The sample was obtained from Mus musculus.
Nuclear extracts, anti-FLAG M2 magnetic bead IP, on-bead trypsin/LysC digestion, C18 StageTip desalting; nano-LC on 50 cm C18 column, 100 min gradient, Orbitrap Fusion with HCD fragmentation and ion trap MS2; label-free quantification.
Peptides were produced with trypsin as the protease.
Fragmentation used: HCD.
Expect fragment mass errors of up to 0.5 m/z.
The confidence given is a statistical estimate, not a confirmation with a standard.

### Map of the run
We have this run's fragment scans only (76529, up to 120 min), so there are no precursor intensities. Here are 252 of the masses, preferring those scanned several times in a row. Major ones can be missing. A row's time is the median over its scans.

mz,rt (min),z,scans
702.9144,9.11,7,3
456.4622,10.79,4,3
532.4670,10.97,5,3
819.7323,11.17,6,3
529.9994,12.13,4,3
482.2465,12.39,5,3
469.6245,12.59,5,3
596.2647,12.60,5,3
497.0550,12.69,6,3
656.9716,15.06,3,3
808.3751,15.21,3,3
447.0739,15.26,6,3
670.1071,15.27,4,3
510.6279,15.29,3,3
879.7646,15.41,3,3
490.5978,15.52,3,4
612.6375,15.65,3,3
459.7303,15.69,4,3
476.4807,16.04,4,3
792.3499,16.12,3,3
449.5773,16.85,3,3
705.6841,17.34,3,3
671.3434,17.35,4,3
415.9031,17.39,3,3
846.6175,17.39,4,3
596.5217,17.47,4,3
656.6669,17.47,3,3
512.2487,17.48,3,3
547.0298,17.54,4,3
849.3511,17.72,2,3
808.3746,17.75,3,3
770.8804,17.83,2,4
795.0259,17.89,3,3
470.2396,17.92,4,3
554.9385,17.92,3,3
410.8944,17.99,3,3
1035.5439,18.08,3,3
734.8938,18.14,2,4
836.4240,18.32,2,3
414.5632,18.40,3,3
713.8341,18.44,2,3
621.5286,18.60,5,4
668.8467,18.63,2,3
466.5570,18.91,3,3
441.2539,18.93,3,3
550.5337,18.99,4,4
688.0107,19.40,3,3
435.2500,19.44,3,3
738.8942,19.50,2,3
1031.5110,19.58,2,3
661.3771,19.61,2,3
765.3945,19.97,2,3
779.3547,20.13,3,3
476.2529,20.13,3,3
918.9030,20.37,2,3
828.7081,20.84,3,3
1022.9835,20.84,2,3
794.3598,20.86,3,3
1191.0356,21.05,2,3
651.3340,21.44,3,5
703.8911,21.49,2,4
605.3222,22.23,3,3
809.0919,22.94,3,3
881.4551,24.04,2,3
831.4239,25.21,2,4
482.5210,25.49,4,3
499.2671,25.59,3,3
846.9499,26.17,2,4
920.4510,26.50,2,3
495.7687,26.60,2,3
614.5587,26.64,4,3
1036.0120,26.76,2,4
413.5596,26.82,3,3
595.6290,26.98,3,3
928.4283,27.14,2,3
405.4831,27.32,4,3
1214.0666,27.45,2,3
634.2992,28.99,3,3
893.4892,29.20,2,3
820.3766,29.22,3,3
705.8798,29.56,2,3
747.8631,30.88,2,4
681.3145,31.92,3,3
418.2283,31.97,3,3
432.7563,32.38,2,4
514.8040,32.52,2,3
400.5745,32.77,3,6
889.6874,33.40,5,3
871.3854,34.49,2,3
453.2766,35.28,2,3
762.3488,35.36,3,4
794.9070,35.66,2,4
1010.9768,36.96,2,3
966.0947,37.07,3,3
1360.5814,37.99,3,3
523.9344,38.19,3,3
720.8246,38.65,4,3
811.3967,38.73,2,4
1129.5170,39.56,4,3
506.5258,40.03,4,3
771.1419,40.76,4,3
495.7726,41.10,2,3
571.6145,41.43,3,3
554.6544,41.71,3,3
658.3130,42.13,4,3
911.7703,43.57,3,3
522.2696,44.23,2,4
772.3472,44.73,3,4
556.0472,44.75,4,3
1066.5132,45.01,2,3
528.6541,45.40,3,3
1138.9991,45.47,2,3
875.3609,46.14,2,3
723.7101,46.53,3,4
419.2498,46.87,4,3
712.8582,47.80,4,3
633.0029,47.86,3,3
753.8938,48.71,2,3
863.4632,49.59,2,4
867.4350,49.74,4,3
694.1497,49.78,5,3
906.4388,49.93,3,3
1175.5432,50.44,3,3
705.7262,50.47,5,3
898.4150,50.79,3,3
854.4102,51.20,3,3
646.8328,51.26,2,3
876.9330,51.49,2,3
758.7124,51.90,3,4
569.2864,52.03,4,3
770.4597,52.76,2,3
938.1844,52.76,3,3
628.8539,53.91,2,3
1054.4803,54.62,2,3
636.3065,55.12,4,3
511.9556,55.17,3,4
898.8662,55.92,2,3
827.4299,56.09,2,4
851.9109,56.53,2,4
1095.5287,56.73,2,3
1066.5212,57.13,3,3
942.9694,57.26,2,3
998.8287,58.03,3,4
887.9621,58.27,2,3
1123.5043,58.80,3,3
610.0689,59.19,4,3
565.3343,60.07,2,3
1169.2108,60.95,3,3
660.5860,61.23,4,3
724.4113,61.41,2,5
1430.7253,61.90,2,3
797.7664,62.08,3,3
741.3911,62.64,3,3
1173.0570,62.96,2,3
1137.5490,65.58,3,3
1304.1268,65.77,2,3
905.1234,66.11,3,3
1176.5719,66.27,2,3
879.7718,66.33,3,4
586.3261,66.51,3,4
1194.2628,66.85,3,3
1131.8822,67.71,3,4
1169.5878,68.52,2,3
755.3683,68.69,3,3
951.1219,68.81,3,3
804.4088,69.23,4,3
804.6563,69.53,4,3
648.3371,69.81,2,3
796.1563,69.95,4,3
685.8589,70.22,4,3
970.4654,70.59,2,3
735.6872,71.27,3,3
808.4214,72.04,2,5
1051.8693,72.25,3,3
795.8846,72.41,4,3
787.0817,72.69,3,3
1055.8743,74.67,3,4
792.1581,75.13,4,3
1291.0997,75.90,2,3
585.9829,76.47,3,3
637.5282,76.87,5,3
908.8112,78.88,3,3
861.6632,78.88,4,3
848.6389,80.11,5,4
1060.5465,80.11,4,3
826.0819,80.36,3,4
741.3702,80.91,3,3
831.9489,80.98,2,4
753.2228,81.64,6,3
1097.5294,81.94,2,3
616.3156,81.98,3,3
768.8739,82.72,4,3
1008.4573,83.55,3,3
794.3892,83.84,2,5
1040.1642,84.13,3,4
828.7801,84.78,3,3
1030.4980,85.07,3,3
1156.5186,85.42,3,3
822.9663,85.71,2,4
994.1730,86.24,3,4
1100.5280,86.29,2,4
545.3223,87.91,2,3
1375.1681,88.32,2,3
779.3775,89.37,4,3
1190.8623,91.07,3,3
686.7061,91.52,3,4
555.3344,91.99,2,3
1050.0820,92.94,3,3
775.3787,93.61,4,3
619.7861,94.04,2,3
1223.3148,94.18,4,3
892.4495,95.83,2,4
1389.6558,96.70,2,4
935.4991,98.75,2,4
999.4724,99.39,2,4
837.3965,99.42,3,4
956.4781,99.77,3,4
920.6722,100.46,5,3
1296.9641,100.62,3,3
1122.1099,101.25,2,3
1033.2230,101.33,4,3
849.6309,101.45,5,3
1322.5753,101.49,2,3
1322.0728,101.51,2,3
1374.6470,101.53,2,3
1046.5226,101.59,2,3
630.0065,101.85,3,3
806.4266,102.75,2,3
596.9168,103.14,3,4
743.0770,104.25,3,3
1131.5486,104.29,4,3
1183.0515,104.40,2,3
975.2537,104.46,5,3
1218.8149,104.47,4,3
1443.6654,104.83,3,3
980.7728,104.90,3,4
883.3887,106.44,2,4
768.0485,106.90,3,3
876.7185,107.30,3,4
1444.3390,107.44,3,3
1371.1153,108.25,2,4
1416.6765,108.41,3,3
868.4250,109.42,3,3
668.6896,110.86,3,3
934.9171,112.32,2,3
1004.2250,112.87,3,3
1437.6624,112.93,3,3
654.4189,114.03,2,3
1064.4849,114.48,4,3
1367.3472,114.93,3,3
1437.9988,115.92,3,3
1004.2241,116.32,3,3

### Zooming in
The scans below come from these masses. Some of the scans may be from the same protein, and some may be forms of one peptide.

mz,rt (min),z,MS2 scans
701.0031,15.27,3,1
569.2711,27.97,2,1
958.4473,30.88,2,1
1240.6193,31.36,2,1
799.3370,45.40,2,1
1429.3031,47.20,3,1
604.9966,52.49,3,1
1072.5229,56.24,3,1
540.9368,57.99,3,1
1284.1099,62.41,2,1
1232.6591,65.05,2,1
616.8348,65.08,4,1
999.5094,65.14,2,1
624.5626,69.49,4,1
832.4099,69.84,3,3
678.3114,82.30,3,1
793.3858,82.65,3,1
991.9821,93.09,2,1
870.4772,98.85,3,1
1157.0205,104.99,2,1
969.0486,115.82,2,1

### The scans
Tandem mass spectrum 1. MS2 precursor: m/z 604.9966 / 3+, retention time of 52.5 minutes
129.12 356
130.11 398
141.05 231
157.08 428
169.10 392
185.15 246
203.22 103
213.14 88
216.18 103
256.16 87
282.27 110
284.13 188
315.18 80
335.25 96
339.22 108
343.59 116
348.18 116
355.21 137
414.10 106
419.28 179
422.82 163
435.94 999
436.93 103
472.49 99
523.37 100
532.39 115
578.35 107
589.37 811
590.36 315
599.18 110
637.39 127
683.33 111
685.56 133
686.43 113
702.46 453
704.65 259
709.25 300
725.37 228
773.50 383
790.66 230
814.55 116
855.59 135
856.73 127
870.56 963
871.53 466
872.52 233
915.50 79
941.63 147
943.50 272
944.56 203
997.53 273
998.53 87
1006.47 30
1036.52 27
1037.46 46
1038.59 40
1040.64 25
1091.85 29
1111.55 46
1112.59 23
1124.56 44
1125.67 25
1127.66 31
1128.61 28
Possible identities:
1. AFKGNAPWAPALGLANSK (very strong, 99%)
Source protein: Inactive tyrosine-protein kinase PRAG1 (Prag1, Q571I4)
Annotation:
| m/z | ion |
|---|---|
| 129.12 | y1-H2O |
| 130.11 | y1-NH3 |
| 216.18 | y2-H2O |
| 348.18 | y3 |
| 419.28 | y4 |
| 435.94 | y9++ |
| 472.49 | b9++ |
| 532.39 | y5 |
| 589.37 | y6 or b6 |
| 599.18 | p-H2O+++ |
| 702.46 | y7 |
| 773.50 | y8 |
| 790.66 | b16++ |
| 870.56 | y9 |
| 915.50 | a9 |
| 941.63 | y10 |
| 943.50 | b9 |
| 944.56 | b9 isotope |
| 1040.64 | b10 |
| 1111.55 | b11 |
| 1112.59 | b11 isotope |
| 1127.66 | y11 |

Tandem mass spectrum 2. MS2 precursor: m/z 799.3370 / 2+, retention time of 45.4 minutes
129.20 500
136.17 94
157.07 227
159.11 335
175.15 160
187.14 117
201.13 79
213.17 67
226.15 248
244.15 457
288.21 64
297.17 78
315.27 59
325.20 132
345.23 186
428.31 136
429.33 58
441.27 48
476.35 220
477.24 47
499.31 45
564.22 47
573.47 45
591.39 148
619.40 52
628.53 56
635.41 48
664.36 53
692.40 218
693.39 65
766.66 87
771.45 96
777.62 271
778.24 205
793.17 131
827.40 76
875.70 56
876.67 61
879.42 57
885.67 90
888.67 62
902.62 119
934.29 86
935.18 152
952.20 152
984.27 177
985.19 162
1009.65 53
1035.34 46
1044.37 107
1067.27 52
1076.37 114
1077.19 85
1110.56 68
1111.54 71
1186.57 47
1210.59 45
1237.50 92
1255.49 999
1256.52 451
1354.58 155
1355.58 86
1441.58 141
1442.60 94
Possible identities:
1. GVSVCETECTD[Dehydrated]M[Oxidation]GLR (weak, 50%)
2. GVSVCETECT[Dehydrated]DM[Oxidation]GLR (very weak, 30%)
These differ only in where the modification sits.
Source protein: Mitochondrial amidoxime reducing component 2 (Mtarc2, Q922Q1), if the peptide is right
Annotation for the leading candidate:
| m/z | ion |
|---|---|
| 129.20 | a2 |
| 157.07 | b2 |
| 175.15 | y1 |
| 226.15 | b3-H2O |
| 244.15 | b3 |
| 288.21 | y2 |
| 315.27 | a4 |
| 325.20 | b4-H2O |
| 345.23 | y3 |
| 428.31 | b5-H2O |
| 619.40 | y11-H2O++ |
| 628.53 | y11++ |
| 1237.50 | y11-H2O |
| 1255.49 | y11 |
| 1256.52 | y11 isotope |
| 1354.58 | y12 |
| 1355.58 | y12 isotope |
| 1441.58 | y13 |
| 1442.60 | y13 isotope |

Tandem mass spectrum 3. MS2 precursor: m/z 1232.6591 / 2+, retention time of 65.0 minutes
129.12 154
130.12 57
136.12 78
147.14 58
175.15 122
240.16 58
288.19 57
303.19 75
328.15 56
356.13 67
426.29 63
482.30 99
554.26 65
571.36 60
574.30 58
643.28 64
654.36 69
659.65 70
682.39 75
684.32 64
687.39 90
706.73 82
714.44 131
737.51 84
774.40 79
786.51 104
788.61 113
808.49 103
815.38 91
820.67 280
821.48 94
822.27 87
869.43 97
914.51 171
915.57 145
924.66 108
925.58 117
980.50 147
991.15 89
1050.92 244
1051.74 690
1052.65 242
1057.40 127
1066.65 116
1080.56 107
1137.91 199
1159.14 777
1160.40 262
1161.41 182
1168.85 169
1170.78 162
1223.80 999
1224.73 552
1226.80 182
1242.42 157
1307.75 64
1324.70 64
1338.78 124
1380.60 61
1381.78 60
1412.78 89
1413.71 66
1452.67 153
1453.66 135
Possible identities:
1. KGIQFLVEHELLQNTPEEIAR (very strong, 99%)
Source protein: Cytohesin-2 (Cyth2, P63034)
Annotation:
| m/z | ion |
|---|---|
| 175.15 | y1 |
| 574.30 | b5 |
| 687.39 | b6 |
| 714.44 | y6 |
| 786.51 | b7 |
| 815.38 | y7 |
| 915.57 | b8 |
| 924.66 | b16++ |
| 1052.65 | b9 |
| 1168.85 | y20++ |
| 1170.78 | y10 |
| 1223.80 | p-H2O++ |
| 1412.78 | y12 |
| 1413.71 | y12 isotope |

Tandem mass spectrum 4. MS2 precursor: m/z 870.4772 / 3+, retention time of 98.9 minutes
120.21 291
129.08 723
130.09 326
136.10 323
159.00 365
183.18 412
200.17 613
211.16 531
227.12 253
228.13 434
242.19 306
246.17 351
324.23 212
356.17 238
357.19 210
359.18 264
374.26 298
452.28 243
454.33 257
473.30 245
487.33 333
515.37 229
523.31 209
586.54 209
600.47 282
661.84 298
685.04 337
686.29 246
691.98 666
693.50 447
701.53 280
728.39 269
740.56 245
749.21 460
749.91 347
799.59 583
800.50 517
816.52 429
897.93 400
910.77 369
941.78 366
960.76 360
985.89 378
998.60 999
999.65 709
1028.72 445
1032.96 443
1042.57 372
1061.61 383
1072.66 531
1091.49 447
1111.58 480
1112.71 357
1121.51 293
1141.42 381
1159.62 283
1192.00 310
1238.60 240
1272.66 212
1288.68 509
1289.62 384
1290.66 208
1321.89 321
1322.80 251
Possible identities:
1. NLMNSGAKETLEPLIQAAQLLQVK (strong, 90%)
Source protein: Unconventional myosin-Va (Myo5a, Q99104)
Annotation:
| m/z | ion |
|---|---|
| 129.08 | y1-H2O |
| 200.17 | a2 |
| 211.16 | b2-NH3 |
| 228.13 | b2 |
| 246.17 | y2 |
| 356.17 | y3-H2O |
| 359.18 | b3 |
| 374.26 | y3 |
| 473.30 | b4 or b9++ |
| 487.33 | y4 |
| 600.47 | y5 |
| 661.84 | y12++ |
| 693.50 | b13++ |
| 728.39 | y6 |
| 749.91 | b14++ |
| 799.59 | y7 |
| 816.52 | b8 |
| 897.93 | y16++ |
| 941.78 | b18++ |
| 998.60 | y9 |
| 999.65 | y9 isotope |
| 1111.58 | y10 |
| 1112.71 | y10 isotope |
| 1159.62 | b11 |
| 1192.00 | y22++ |
| 1288.68 | b12 |
| 1289.62 | b12 isotope |
| 1321.89 | y12 |
| 1322.80 | y12 isotope |

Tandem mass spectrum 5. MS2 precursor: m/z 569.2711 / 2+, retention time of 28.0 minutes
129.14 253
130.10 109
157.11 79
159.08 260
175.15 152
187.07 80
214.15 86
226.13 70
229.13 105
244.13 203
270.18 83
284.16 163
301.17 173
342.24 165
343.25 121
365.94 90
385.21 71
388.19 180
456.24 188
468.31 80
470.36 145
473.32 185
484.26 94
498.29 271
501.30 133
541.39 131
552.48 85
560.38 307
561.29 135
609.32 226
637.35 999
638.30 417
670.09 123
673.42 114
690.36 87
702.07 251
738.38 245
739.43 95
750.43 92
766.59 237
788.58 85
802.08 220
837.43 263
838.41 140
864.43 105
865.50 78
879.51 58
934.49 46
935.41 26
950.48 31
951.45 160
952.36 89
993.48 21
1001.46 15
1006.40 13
Possible identities:
1. SGENIPMAYR (strong, 85%)
Source protein: Protein-glutamine gamma-glutamyltransferase K (Tgm1, Q9JLF6)
Annotation:
| m/z | ion |
|---|---|
| 157.11 | y1-H2O |
| 175.15 | y1 |
| 388.19 | b4 |
| 484.26 | b5-NH3 |
| 501.30 | b5 |
| 560.38 | p-H2O++ |
| 637.35 | y5 |
| 638.30 | y5 isotope |
| 750.43 | y6 |
| 864.43 | y7 |
| 993.48 | y8 |

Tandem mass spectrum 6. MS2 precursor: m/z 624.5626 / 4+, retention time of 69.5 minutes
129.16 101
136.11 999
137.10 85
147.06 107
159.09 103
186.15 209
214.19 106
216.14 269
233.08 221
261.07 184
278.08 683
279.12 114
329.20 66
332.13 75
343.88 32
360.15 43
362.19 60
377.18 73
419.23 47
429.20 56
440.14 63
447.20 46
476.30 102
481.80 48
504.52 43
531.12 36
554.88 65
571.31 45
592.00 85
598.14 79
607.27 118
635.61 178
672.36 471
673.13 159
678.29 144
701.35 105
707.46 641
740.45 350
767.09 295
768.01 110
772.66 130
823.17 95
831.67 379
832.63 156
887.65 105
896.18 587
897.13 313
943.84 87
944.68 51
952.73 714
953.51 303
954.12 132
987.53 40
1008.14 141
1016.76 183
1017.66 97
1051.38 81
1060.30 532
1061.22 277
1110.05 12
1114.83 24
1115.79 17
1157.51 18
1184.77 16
Possible identities:
1. YNVSQLEEWLRDKNLMNSGAK (very strong, 99%)
Source protein: Unconventional myosin-Va (Myo5a, Q99104)
Annotation:
| m/z | ion |
|---|---|
| 129.16 | y1-H2O |
| 136.11 | imm. Y |
| 147.06 | y1 |
| 159.09 | imm. W |
| 261.07 | b2-NH3 |
| 278.08 | b2 |
| 362.19 | y4 |
| 377.18 | b3 |
| 447.20 | b4-NH3 |
| 476.30 | y5 |
| 481.80 | y9++ |
| 607.27 | y6 |
| 635.61 | y16+++ |
| 678.29 | y17+++ |
| 707.46 | y18+++ |
| 740.45 | y19+++ |
| 767.09 | y13++ |
| 831.67 | y14++ or b13++ |
| 896.18 | y15++ |
| 952.73 | y16++ |
| 1016.76 | y17++ |
| 1060.30 | y18++ |

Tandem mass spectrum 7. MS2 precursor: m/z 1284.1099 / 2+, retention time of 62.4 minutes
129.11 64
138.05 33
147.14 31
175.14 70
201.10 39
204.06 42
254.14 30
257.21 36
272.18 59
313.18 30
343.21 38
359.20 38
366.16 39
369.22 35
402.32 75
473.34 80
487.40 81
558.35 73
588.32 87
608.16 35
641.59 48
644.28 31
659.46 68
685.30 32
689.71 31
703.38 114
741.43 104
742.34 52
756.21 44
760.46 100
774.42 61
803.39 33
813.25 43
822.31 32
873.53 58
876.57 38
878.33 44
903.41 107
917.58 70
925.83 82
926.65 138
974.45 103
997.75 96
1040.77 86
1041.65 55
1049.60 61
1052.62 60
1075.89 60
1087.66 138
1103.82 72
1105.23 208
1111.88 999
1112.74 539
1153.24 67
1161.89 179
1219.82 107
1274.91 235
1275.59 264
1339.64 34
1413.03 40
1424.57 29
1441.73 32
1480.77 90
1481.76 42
Possible identities:
1. KKTDDDAEAICS[Dehydrated]M[Oxidation]CNALTTAQIVK (weak, 55%)
2. KKTDDDAEAICSM[Oxidation]CNALT[Dehydrated]TAQIVK (very weak, 10%)
These differ only in where the modification sits.
Source protein: Unconventional myosin-Va (Myo5a, Q99104), if the peptide is right
Annotation for the leading candidate:
| m/z | ion |
|---|---|
| 129.11 | y1-H2O |
| 147.14 | y1 |
| 257.21 | b2 |
| 359.20 | y3 |
| 473.34 | b4 |
| 487.40 | y4 |
| 558.35 | y5 |
| 588.32 | b5 |
| 659.46 | y6 |
| 685.30 | b6-H2O |
| 703.38 | b6 |
| 760.46 | y7 |
| 774.42 | b7 |
| 873.53 | y8 |
| 903.41 | b8 |
| 926.65 | y9-H2O |
| 974.45 | b9 |
| 1087.66 | b10 |
| 1105.23 | b21++ |
| 1161.89 | b22++ or y11 |
| 1274.91 | p-H2O++ |
| 1480.77 | y14 |
| 1481.76 | y14 isotope |

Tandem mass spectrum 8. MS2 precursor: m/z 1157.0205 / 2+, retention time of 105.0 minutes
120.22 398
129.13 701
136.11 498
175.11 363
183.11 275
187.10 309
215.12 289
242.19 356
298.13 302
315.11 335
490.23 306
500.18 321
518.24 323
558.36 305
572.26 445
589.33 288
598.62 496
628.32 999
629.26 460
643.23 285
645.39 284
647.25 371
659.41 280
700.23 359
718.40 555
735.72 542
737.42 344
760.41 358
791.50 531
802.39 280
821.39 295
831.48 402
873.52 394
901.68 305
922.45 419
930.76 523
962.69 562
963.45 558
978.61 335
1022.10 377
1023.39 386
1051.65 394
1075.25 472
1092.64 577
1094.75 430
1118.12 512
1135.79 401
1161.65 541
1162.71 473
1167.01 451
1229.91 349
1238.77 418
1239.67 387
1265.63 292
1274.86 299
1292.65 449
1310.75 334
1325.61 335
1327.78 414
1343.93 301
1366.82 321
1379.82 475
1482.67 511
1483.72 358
Possible identities:
1. TDDDAEAICSMCNALTTAQIVK (very strong, 99%)
Source protein: Unconventional myosin-Va (Myo5a, Q99104)
Annotation:
| m/z | ion |
|---|---|
| 129.13 | y1-H2O |
| 500.18 | b5-H2O |
| 518.24 | b5 |
| 558.36 | y5 |
| 647.25 | b6 |
| 659.41 | y6 |
| 700.23 | b7-H2O |
| 718.40 | b7 |
| 760.41 | y7 |
| 831.48 | b8 |
| 873.52 | y8 |
| 1161.65 | y11 |
| 1162.71 | y11 isotope |
| 1274.86 | y12-H2O |
| 1292.65 | y12 |
| 1379.82 | y13 |
| 1482.67 | y14 |
| 1483.72 | y14 isotope |

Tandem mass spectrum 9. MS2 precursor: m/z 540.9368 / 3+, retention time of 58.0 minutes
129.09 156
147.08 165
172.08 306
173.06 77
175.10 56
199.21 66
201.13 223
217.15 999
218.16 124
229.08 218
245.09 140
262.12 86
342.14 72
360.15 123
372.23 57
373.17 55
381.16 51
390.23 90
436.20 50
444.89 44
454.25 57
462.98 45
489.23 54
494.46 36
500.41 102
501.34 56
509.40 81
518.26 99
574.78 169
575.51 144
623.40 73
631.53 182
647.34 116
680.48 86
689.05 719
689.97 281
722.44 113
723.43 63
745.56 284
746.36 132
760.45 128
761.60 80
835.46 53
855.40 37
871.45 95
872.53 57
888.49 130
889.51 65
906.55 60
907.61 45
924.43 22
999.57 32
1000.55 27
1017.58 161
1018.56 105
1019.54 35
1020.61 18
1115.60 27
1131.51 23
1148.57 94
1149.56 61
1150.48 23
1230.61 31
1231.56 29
Possible identities:
1. MIDLMEQLEKQDK (very strong, 99%)
Source protein: Unconventional myosin-Va (Myo5a, Q99104)
Annotation:
| m/z | ion |
|---|---|
| 129.09 | y1-H2O |
| 147.08 | y1 |
| 217.15 | a2 |
| 245.09 | b2 |
| 262.12 | y2 |
| 342.14 | b3-H2O |
| 360.15 | b3 |
| 390.23 | y3 |
| 444.89 | y7++ |
| 500.41 | y8-H2O++ or y4-H2O |
| 509.40 | y8++ |
| 518.26 | y4 |
| 574.78 | y9++ |
| 631.53 | y10++ |
| 647.34 | y5 |
| 680.48 | b11++ |
| 689.05 | y11++ |
| 745.56 | y12++ |
| 760.45 | y6 |
| 761.60 | y6 isotope |
| 871.45 | y7-NH3 |
| 872.53 | y7-NH3 isotope |
| 888.49 | y7 |
| 889.51 | y7 isotope |
| 999.57 | y8-H2O |
| 1017.58 | y8 |
| 1018.56 | y8 isotope |
| 1131.51 | y9-NH3 |
| 1148.57 | y9 |
| 1149.56 | y9 isotope |

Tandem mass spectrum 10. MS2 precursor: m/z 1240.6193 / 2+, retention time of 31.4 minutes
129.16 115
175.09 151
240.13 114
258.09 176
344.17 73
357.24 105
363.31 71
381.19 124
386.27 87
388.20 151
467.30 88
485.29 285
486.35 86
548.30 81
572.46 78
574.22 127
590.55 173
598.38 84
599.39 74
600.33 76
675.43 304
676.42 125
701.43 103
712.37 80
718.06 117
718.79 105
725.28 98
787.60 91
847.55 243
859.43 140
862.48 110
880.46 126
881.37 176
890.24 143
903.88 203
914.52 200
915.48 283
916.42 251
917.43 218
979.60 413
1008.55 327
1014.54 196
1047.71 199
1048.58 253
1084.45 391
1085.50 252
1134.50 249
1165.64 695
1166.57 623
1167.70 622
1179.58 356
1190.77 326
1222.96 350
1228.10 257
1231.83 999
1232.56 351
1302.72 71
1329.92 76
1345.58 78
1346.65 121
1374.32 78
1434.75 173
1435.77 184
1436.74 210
Possible identities:
1. KEQVPAGHSQGQVWTGDTWIQK (strong, 90%)
Source protein: Inactive tyrosine-protein kinase PRAG1 (Prag1, Q571I4)
Annotation:
| m/z | ion |
|---|---|
| 129.16 | y1-H2O |
| 240.13 | b2-H2O |
| 258.09 | b2 |
| 386.27 | b3 |
| 388.20 | y3 |
| 467.30 | b4-H2O |
| 485.29 | b4 |
| 486.35 | b4 isotope |
| 574.22 | y4 |
| 675.43 | y5 |
| 676.42 | y5 isotope |
| 847.55 | y7 or b8 |
| 914.52 | y16++ |
| 1134.50 | y9 |
| 1231.83 | p-H2O++ |
| 1232.56 | p-NH3++ |
| 1329.92 | b13-NH3 |
| 1346.65 | b13 |

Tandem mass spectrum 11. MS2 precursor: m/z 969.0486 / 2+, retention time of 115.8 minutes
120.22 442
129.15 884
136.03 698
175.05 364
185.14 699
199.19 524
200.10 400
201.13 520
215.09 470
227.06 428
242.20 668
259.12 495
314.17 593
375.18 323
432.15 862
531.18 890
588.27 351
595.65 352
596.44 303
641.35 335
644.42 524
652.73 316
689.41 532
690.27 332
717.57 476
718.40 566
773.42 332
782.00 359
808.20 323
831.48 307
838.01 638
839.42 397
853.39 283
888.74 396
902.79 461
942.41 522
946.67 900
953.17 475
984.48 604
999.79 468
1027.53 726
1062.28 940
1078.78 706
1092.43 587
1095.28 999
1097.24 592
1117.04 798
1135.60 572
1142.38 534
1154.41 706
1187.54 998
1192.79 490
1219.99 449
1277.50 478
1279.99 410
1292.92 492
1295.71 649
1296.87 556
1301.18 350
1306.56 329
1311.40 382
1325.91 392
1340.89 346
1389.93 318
Possible identities:
1. QITVAINVLHEHGIVHR as its M+1 isotope (very weak, 30%)
2. LLGLGGRWAAGLWPGRTR (very weak, 10%)
More than one peptide fits the precursor and some of the fragments.
Source protein: Mitogen-activated protein kinase kinase kinase 4 (Map3k4, O08648), if the peptide is right
Annotation for the leading candidate:
| m/z | ion |
|---|---|
| 175.05 | y1 |
| 242.20 | b2 |
| 718.40 | y6 |
| 839.42 | b8 |
| 984.48 | y8 |

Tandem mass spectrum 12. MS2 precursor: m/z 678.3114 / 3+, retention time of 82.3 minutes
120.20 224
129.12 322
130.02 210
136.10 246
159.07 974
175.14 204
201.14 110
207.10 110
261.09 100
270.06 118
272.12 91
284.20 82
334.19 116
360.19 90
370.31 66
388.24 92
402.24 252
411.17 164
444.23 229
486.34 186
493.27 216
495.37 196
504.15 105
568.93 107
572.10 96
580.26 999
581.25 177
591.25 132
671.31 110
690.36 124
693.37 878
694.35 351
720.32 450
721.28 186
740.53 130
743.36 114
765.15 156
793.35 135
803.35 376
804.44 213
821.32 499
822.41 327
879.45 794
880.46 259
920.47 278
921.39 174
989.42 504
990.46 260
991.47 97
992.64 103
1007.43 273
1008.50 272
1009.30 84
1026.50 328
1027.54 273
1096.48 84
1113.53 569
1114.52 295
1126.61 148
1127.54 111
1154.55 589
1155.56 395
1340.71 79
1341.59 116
Possible identities:
1. RGDDFETVSFWLSNTCR (very strong, 99%)
Source protein: Unconventional myosin-Va (Myo5a, Q99104)
Annotation:
| m/z | ion |
|---|---|
| 120.20 | imm. F |
| 129.12 | a1 |
| 159.07 | imm. W |
| 175.14 | y1 |
| 261.09 | y2-NH3 |
| 411.17 | b7++ |
| 444.23 | b4 |
| 493.27 | y4 |
| 495.37 | b9-H2O++ |
| 504.15 | b9++ |
| 568.93 | b10-H2O++ |
| 580.26 | y5 |
| 581.25 | y5 isotope |
| 591.25 | b5 |
| 693.37 | y6 |
| 694.35 | y6 isotope |
| 720.32 | b6 |
| 721.28 | b6 isotope |
| 793.35 | a7 |
| 803.35 | b7-H2O |
| 804.44 | b7-H2O isotope |
| 821.32 | b7 |
| 822.41 | b7 isotope |
| 879.45 | y7 |
| 880.46 | y7 isotope |
| 920.47 | b8 |
| 921.39 | b8 isotope |
| 989.42 | b9-H2O |
| 990.46 | b9-H2O isotope |
| 1007.43 | b9 |
| 1026.50 | y8 |
| 1027.54 | y8 isotope |
| 1096.48 | y9-NH3 |
| 1113.53 | y9 |
| 1114.52 | y9 isotope |
| 1154.55 | b10 |
| 1155.56 | b10 isotope |
| 1340.71 | b11 |

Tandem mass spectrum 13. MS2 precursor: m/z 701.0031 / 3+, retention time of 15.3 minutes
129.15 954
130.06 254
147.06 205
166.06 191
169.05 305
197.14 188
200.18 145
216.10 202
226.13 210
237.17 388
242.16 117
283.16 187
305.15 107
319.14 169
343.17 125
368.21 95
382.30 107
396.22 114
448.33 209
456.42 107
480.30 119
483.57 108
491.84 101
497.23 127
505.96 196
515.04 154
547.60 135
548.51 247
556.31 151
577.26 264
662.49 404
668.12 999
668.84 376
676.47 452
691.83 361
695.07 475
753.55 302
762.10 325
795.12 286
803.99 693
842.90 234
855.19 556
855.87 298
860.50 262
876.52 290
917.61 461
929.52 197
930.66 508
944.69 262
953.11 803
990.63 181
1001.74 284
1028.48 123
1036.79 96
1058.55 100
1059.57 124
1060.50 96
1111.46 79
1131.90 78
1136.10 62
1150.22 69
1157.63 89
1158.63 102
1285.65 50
Possible identities:
1. VPANLTSSCHTNGVATAGDSAK (very strong, 99%)
Source protein: Inactive tyrosine-protein kinase PRAG1 (Prag1, Q571I4)
Annotation:
| m/z | ion |
|---|---|
| 129.15 | y1-H2O |
| 147.06 | y1 |
| 169.05 | a2 |
| 197.14 | b2 |
| 200.18 | y2-H2O |
| 305.15 | y3 |
| 382.30 | b4 |
| 505.96 | b10++ |
| 548.51 | y6 |
| 556.31 | b11++ |
| 668.12 | y21+++ |
| 691.83 | b14++ |
| 695.07 | p-H2O+++ |
| 753.55 | y16++ |
| 803.99 | y17++ |
| 860.50 | y18++ |
| 876.52 | y10 |
| 917.61 | y19++ |
| 953.11 | y20++ |
| 990.63 | y11 |
| 1001.74 | y21++ |
| 1111.46 | b11 |

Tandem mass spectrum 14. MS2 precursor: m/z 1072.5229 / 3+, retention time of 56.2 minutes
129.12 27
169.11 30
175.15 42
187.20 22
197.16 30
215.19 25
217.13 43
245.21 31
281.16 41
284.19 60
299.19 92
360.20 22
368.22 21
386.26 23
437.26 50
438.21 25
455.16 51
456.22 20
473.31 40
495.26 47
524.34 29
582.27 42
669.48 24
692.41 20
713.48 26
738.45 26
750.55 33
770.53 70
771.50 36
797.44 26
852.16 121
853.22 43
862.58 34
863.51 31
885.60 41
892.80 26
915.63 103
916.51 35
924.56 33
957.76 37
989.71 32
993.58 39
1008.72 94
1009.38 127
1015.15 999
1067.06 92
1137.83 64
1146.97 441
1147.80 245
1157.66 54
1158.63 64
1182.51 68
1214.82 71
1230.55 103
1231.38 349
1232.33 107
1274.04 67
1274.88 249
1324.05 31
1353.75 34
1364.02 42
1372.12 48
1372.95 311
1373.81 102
Possible identities:
1. SSPGGSPVSPAPPLTDHSDGNTGGSSVGPQLLSR (strong, 90%)
Source protein: Inactive tyrosine-protein kinase PRAG1 (Prag1, Q571I4)
Annotation:
| m/z | ion |
|---|---|
| 368.22 | b5-H2O |
| 386.26 | b5 |
| 455.16 | b6-H2O |
| 456.22 | b6-H2O isotope |
| 473.31 | b6 |
| 669.48 | b8 |
| 713.48 | y6 |
| 738.45 | b9-H2O |
| 770.53 | y7 |
| 771.50 | y7 isotope |
| 924.56 | b11 |
| 1008.72 | y32-H2O+++ |
| 1146.97 | y23++ |
| 1157.66 | y12 |
| 1230.55 | y25++ |
| 1372.95 | y14 |
| 1373.81 | y14 isotope |

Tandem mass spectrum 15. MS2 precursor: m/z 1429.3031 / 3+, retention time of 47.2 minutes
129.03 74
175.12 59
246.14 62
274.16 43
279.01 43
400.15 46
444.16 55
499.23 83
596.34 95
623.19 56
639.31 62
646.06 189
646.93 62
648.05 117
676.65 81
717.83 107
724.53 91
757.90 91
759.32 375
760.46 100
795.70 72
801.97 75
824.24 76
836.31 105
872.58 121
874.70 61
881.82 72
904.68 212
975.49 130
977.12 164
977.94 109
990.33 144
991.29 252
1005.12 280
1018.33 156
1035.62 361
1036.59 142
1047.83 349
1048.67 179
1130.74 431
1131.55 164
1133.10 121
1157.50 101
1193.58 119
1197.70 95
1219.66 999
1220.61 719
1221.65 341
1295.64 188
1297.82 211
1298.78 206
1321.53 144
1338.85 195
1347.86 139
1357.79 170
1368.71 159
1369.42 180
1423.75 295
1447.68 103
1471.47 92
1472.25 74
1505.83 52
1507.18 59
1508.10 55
Possible identities: no peptide assigned

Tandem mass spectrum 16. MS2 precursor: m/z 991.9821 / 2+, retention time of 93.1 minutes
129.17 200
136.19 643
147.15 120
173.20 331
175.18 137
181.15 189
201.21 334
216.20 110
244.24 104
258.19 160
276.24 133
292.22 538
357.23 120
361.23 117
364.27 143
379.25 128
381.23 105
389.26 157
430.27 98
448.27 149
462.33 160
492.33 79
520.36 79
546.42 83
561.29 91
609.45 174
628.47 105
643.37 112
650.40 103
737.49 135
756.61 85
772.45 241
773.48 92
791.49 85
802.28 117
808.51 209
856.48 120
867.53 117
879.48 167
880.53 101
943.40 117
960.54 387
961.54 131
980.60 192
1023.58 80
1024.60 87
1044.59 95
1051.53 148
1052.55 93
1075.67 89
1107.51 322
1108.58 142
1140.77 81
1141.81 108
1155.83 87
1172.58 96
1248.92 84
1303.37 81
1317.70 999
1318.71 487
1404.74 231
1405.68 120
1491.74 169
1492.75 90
Possible identities:
1. SIYQSSPLFGMYFSVEK (very strong, 99%)
Source protein: Mitochondrial amidoxime reducing component 2 (Mtarc2, Q922Q1)
Annotation:
| m/z | ion |
|---|---|
| 129.17 | y1-H2O |
| 136.19 | imm. Y |
| 147.15 | y1 |
| 173.20 | a2 |
| 201.21 | b2 |
| 258.19 | y2-H2O |
| 276.24 | y2 |
| 357.23 | y3-H2O |
| 364.27 | b3 |
| 462.33 | y4 |
| 492.33 | b4 |
| 561.29 | b5-H2O |
| 609.45 | y5 |
| 772.45 | y6 |
| 773.48 | y6 isotope |
| 960.54 | y8 |
| 961.54 | y8 isotope |
| 1023.58 | b9 |
| 1107.51 | y9 |
| 1108.58 | y9 isotope |
| 1317.70 | y11 |
| 1318.71 | y11 isotope |
| 1404.74 | y12 |
| 1405.68 | y12 isotope |
| 1491.74 | y13 |
| 1492.75 | y13 isotope |

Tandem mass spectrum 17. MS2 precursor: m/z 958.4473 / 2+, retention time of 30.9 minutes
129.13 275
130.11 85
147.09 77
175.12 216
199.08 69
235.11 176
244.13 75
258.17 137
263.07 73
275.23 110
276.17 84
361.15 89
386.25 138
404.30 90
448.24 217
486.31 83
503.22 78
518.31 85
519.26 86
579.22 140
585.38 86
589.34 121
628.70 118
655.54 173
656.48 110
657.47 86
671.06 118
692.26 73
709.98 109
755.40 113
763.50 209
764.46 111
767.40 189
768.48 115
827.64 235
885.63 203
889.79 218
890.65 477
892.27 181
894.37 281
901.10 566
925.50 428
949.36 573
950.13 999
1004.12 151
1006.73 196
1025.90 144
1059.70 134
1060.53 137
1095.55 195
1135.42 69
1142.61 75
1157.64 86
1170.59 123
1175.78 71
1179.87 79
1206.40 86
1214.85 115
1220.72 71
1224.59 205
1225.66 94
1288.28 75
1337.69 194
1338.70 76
Possible identities:
1. DFQGMLEYKREDEQK (very strong, 99%)
Source protein: Unconventional myosin-Va (Myo5a, Q99104)
Annotation:
| m/z | ion |
|---|---|
| 129.13 | y1-H2O |
| 147.09 | y1 |
| 235.11 | a2 |
| 258.17 | y2-NH3 |
| 263.07 | b2 |
| 275.23 | y2 |
| 386.25 | y3-H2O |
| 404.30 | y3 |
| 448.24 | b4 |
| 519.26 | y4 |
| 579.22 | b5 |
| 692.26 | b6 |
| 763.50 | y12++ |
| 827.64 | y13++ |
| 885.63 | b14++ |
| 901.10 | y14++ |
| 949.36 | p-H2O++ |
| 1095.55 | y8 |
| 1224.59 | y9 |
| 1225.66 | y9 isotope |
| 1337.69 | y10 |
| 1338.70 | y10 isotope |

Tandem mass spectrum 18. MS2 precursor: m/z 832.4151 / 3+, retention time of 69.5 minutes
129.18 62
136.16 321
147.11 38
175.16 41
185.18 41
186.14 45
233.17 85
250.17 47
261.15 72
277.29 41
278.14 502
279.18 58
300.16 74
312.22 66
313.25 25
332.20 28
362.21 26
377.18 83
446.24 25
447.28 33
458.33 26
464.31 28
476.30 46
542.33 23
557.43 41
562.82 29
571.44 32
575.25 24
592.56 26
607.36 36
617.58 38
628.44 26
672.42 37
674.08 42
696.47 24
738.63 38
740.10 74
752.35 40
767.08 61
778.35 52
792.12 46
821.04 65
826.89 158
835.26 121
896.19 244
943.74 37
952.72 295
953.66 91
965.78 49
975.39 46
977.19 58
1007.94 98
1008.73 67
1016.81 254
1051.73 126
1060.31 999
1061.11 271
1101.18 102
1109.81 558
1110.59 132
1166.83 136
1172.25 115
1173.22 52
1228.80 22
Same neutral mass as scan 6, at another charge and at about the same time. The peaks in common include scan 6's y4, y5, y6, y13++, y15++, y16++, y17++ and y18++.
Possible identities:
1. YNVSQLEEWLRDKNLMNSGAK (very strong, 99%)
Source protein: Unconventional myosin-Va (Myo5a, Q99104)
Annotation:
| m/z | ion |
|---|---|
| 136.16 | imm. Y |
| 147.11 | y1 |
| 250.17 | a2 |
| 261.15 | b2-NH3 |
| 278.14 | b2 |
| 362.21 | y4 |
| 377.18 | b3 |
| 446.24 | b4-H2O |
| 447.28 | b4-NH3 |
| 458.33 | y5-H2O |
| 464.31 | b4 |
| 476.30 | y5 |
| 607.36 | y6 |
| 617.58 | y11++ |
| 767.08 | y13++ |
| 896.19 | y15++ |
| 952.72 | y16++ |
| 1007.94 | y17-H2O++ or y17-NH3++ |
| 1016.81 | y17++ |
| 1060.31 | y18++ |
| 1109.81 | y19++ |
| 1166.83 | y20++ |

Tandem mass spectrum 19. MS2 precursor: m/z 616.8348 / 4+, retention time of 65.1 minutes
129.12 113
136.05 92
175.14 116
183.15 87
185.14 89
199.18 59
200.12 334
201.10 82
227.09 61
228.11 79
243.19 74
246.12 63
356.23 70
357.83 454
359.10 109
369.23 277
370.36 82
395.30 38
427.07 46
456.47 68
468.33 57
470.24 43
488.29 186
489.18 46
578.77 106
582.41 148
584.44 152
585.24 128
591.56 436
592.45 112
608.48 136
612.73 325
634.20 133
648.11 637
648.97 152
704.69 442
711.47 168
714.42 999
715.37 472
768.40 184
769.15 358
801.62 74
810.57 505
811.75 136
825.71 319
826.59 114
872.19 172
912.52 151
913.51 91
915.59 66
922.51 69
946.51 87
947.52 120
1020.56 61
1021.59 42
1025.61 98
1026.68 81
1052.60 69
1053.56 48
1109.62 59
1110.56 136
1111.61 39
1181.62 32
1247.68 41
The same neutral mass as scan 3, in a different charge state and at about the same time. Shared peaks include scan 3's b8, b9, y1 and y6.
Possible identities:
1. KGIQFLVEHELLQNTPEEIAR (very strong, 99%)
Source protein: Cytohesin-2 (Cyth2, P63034)
Annotation:
| m/z | ion |
|---|---|
| 175.14 | y1 |
| 228.11 | y2-H2O |
| 246.12 | y2 |
| 357.83 | y6++ |
| 359.10 | y3 |
| 427.07 | b4 |
| 488.29 | y4 |
| 489.18 | y4 isotope |
| 582.41 | b10-H2O++ |
| 584.44 | b15+++ |
| 591.56 | b10++ |
| 612.73 | p-H2O++++ |
| 648.11 | b11++ |
| 704.69 | b12++ |
| 714.42 | y6 |
| 715.37 | y6 isotope |
| 768.40 | b13++ or b7-H2O |
| 825.71 | b14++ |
| 912.52 | y8-NH3 |
| 913.51 | y8-NH3 isotope |
| 915.59 | b8 |
| 1052.60 | b9 |
| 1110.56 | b19++ |
| 1181.62 | b10 |

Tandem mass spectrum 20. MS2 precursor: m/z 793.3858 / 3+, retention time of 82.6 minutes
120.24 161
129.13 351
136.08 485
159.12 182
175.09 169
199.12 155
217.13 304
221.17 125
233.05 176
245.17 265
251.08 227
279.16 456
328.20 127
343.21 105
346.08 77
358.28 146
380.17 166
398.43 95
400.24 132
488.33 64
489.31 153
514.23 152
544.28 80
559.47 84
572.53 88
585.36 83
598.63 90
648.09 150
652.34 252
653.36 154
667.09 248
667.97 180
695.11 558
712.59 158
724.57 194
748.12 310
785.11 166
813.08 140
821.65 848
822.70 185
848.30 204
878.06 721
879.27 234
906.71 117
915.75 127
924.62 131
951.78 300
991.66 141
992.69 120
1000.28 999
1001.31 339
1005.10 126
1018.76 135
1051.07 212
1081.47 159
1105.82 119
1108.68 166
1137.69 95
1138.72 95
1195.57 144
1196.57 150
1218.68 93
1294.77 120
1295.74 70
Possible identities:
1. YDTPFIFAEVNSDKVYWQR (very strong, 99%)
Source protein: Protein-glutamine gamma-glutamyltransferase K (Tgm1, Q9JLF6)
Annotation:
| m/z | ion |
|---|---|
| 120.24 | imm. F |
| 136.08 | imm. Y |
| 159.12 | imm. W |
| 175.09 | y1 |
| 245.17 | y3++ |
| 251.08 | a2 |
| 279.16 | b2 |
| 380.17 | b3 |
| 489.31 | y3 |
| 598.63 | y9++ |
| 648.09 | y10++ |
| 652.34 | y4 |
| 667.09 | y16+++ |
| 712.59 | y11++ |
| 748.12 | y12++ |
| 821.65 | y13++ |
| 878.06 | y14++ |
| 951.78 | y15++ |
| 1000.28 | y16++ |
| 1081.47 | y8 |
| 1195.57 | y9 |
| 1294.77 | y10 |
| 1295.74 | y10 isotope |

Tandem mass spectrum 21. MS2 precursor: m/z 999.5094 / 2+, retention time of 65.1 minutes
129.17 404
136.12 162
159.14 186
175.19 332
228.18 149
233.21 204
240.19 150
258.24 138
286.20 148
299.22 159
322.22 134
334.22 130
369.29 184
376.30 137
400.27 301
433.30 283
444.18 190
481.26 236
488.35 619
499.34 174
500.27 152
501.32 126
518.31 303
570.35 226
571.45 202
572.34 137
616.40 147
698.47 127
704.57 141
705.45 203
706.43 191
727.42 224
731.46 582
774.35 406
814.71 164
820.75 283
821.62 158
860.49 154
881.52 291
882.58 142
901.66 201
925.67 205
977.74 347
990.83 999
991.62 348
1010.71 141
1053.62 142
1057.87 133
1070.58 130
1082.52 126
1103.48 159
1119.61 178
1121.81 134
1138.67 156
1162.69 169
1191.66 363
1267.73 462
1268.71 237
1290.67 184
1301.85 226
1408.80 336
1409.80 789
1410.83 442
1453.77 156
Possible identities:
1. RTSSIADEGTYTLDSILR (strong, 90%)
Source protein: Unconventional myosin-Va (Myo5a, Q99104)
Annotation:
| m/z | ion |
|---|---|
| 129.17 | a1 |
| 136.12 | imm. Y |
| 175.19 | y1 |
| 240.19 | b2-H2O |
| 258.24 | b2 |
| 488.35 | y4 |
| 616.40 | b6 |
| 698.47 | y6-H2O or b13++ |
| 727.42 | y13++ |
| 731.46 | b7 |
| 860.49 | b8 |
| 990.83 | p-H2O++ |
| 1138.67 | y10 |
| 1267.73 | y11 |
| 1268.71 | y11 isotope |
| 1453.77 | y13 |

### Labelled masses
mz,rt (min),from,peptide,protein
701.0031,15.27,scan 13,VPANLTSSCHTNGVATAGDSAK,Prag1
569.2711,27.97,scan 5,SGENIPMAYR,Tgm1
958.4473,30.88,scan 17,DFQGMLEYKREDEQK,Myo5a
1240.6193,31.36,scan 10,KEQVPAGHSQGQVWTGDTWIQK,Prag1
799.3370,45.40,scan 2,GVSVCETECTD[Dehydrated]M[Oxidation]GLR (only a guess),"Mtarc2, if the peptide is right"
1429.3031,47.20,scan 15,no label,-
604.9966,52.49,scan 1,AFKGNAPWAPALGLANSK,Prag1
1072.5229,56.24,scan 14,SSPGGSPVSPAPPLTDHSDGNTGGSSVGPQLLSR,Prag1
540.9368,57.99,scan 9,MIDLMEQLEKQDK,Myo5a
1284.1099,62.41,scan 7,KKTDDDAEAICS[Dehydrated]M[Oxidation]CNALTTAQIVK (uncertain),"Myo5a, if the peptide is right"
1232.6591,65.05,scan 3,KGIQFLVEHELLQNTPEEIAR,Cyth2
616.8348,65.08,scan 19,KGIQFLVEHELLQNTPEEIAR,Cyth2
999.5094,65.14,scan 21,RTSSIADEGTYTLDSILR,Myo5a
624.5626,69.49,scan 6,YNVSQLEEWLRDKNLMNSGAK,Myo5a
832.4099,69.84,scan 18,YNVSQLEEWLRDKNLMNSGAK,Myo5a
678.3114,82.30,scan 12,RGDDFETVSFWLSNTCR,Myo5a
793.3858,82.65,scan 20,YDTPFIFAEVNSDKVYWQR,Tgm1
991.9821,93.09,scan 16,SIYQSSPLFGMYFSVEK,Mtarc2
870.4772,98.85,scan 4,NLMNSGAKETLEPLIQAAQLLQVK,Myo5a
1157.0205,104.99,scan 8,TDDDAEAICSMCNALTTAQIVK,Myo5a
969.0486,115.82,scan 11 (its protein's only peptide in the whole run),QITVAINVLHEHGIVHR as its M+1 isotope (only a guess),"Map3k4, if the peptide is right (rests on one peptide)"

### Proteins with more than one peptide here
- Scans 1, 10, 13 and 14: 4 peptides of Inactive tyrosine-protein kinase PRAG1 (Prag1, Q571I4). These scans cover residues 411-432, 531-586 and 863-880 of its 1373 residues.
- Scans 4, 6, 8, 9, 12, 17, 18 and 21: 7 peptides of Unconventional myosin-Va (Myo5a, Q99104). These scans cover residues 1410-1422, 1470-1484, 1545-1561, 1647-1664, 1719-1755 and 1758-1779 of its 1853 residues. Scan 7 may belong here too.
- Scans 5 and 20: 2 peptides of Protein-glutamine gamma-glutamyltransferase K (Tgm1, Q9JLF6). These scans cover residues 488-506 and 803-812 of its 815 residues.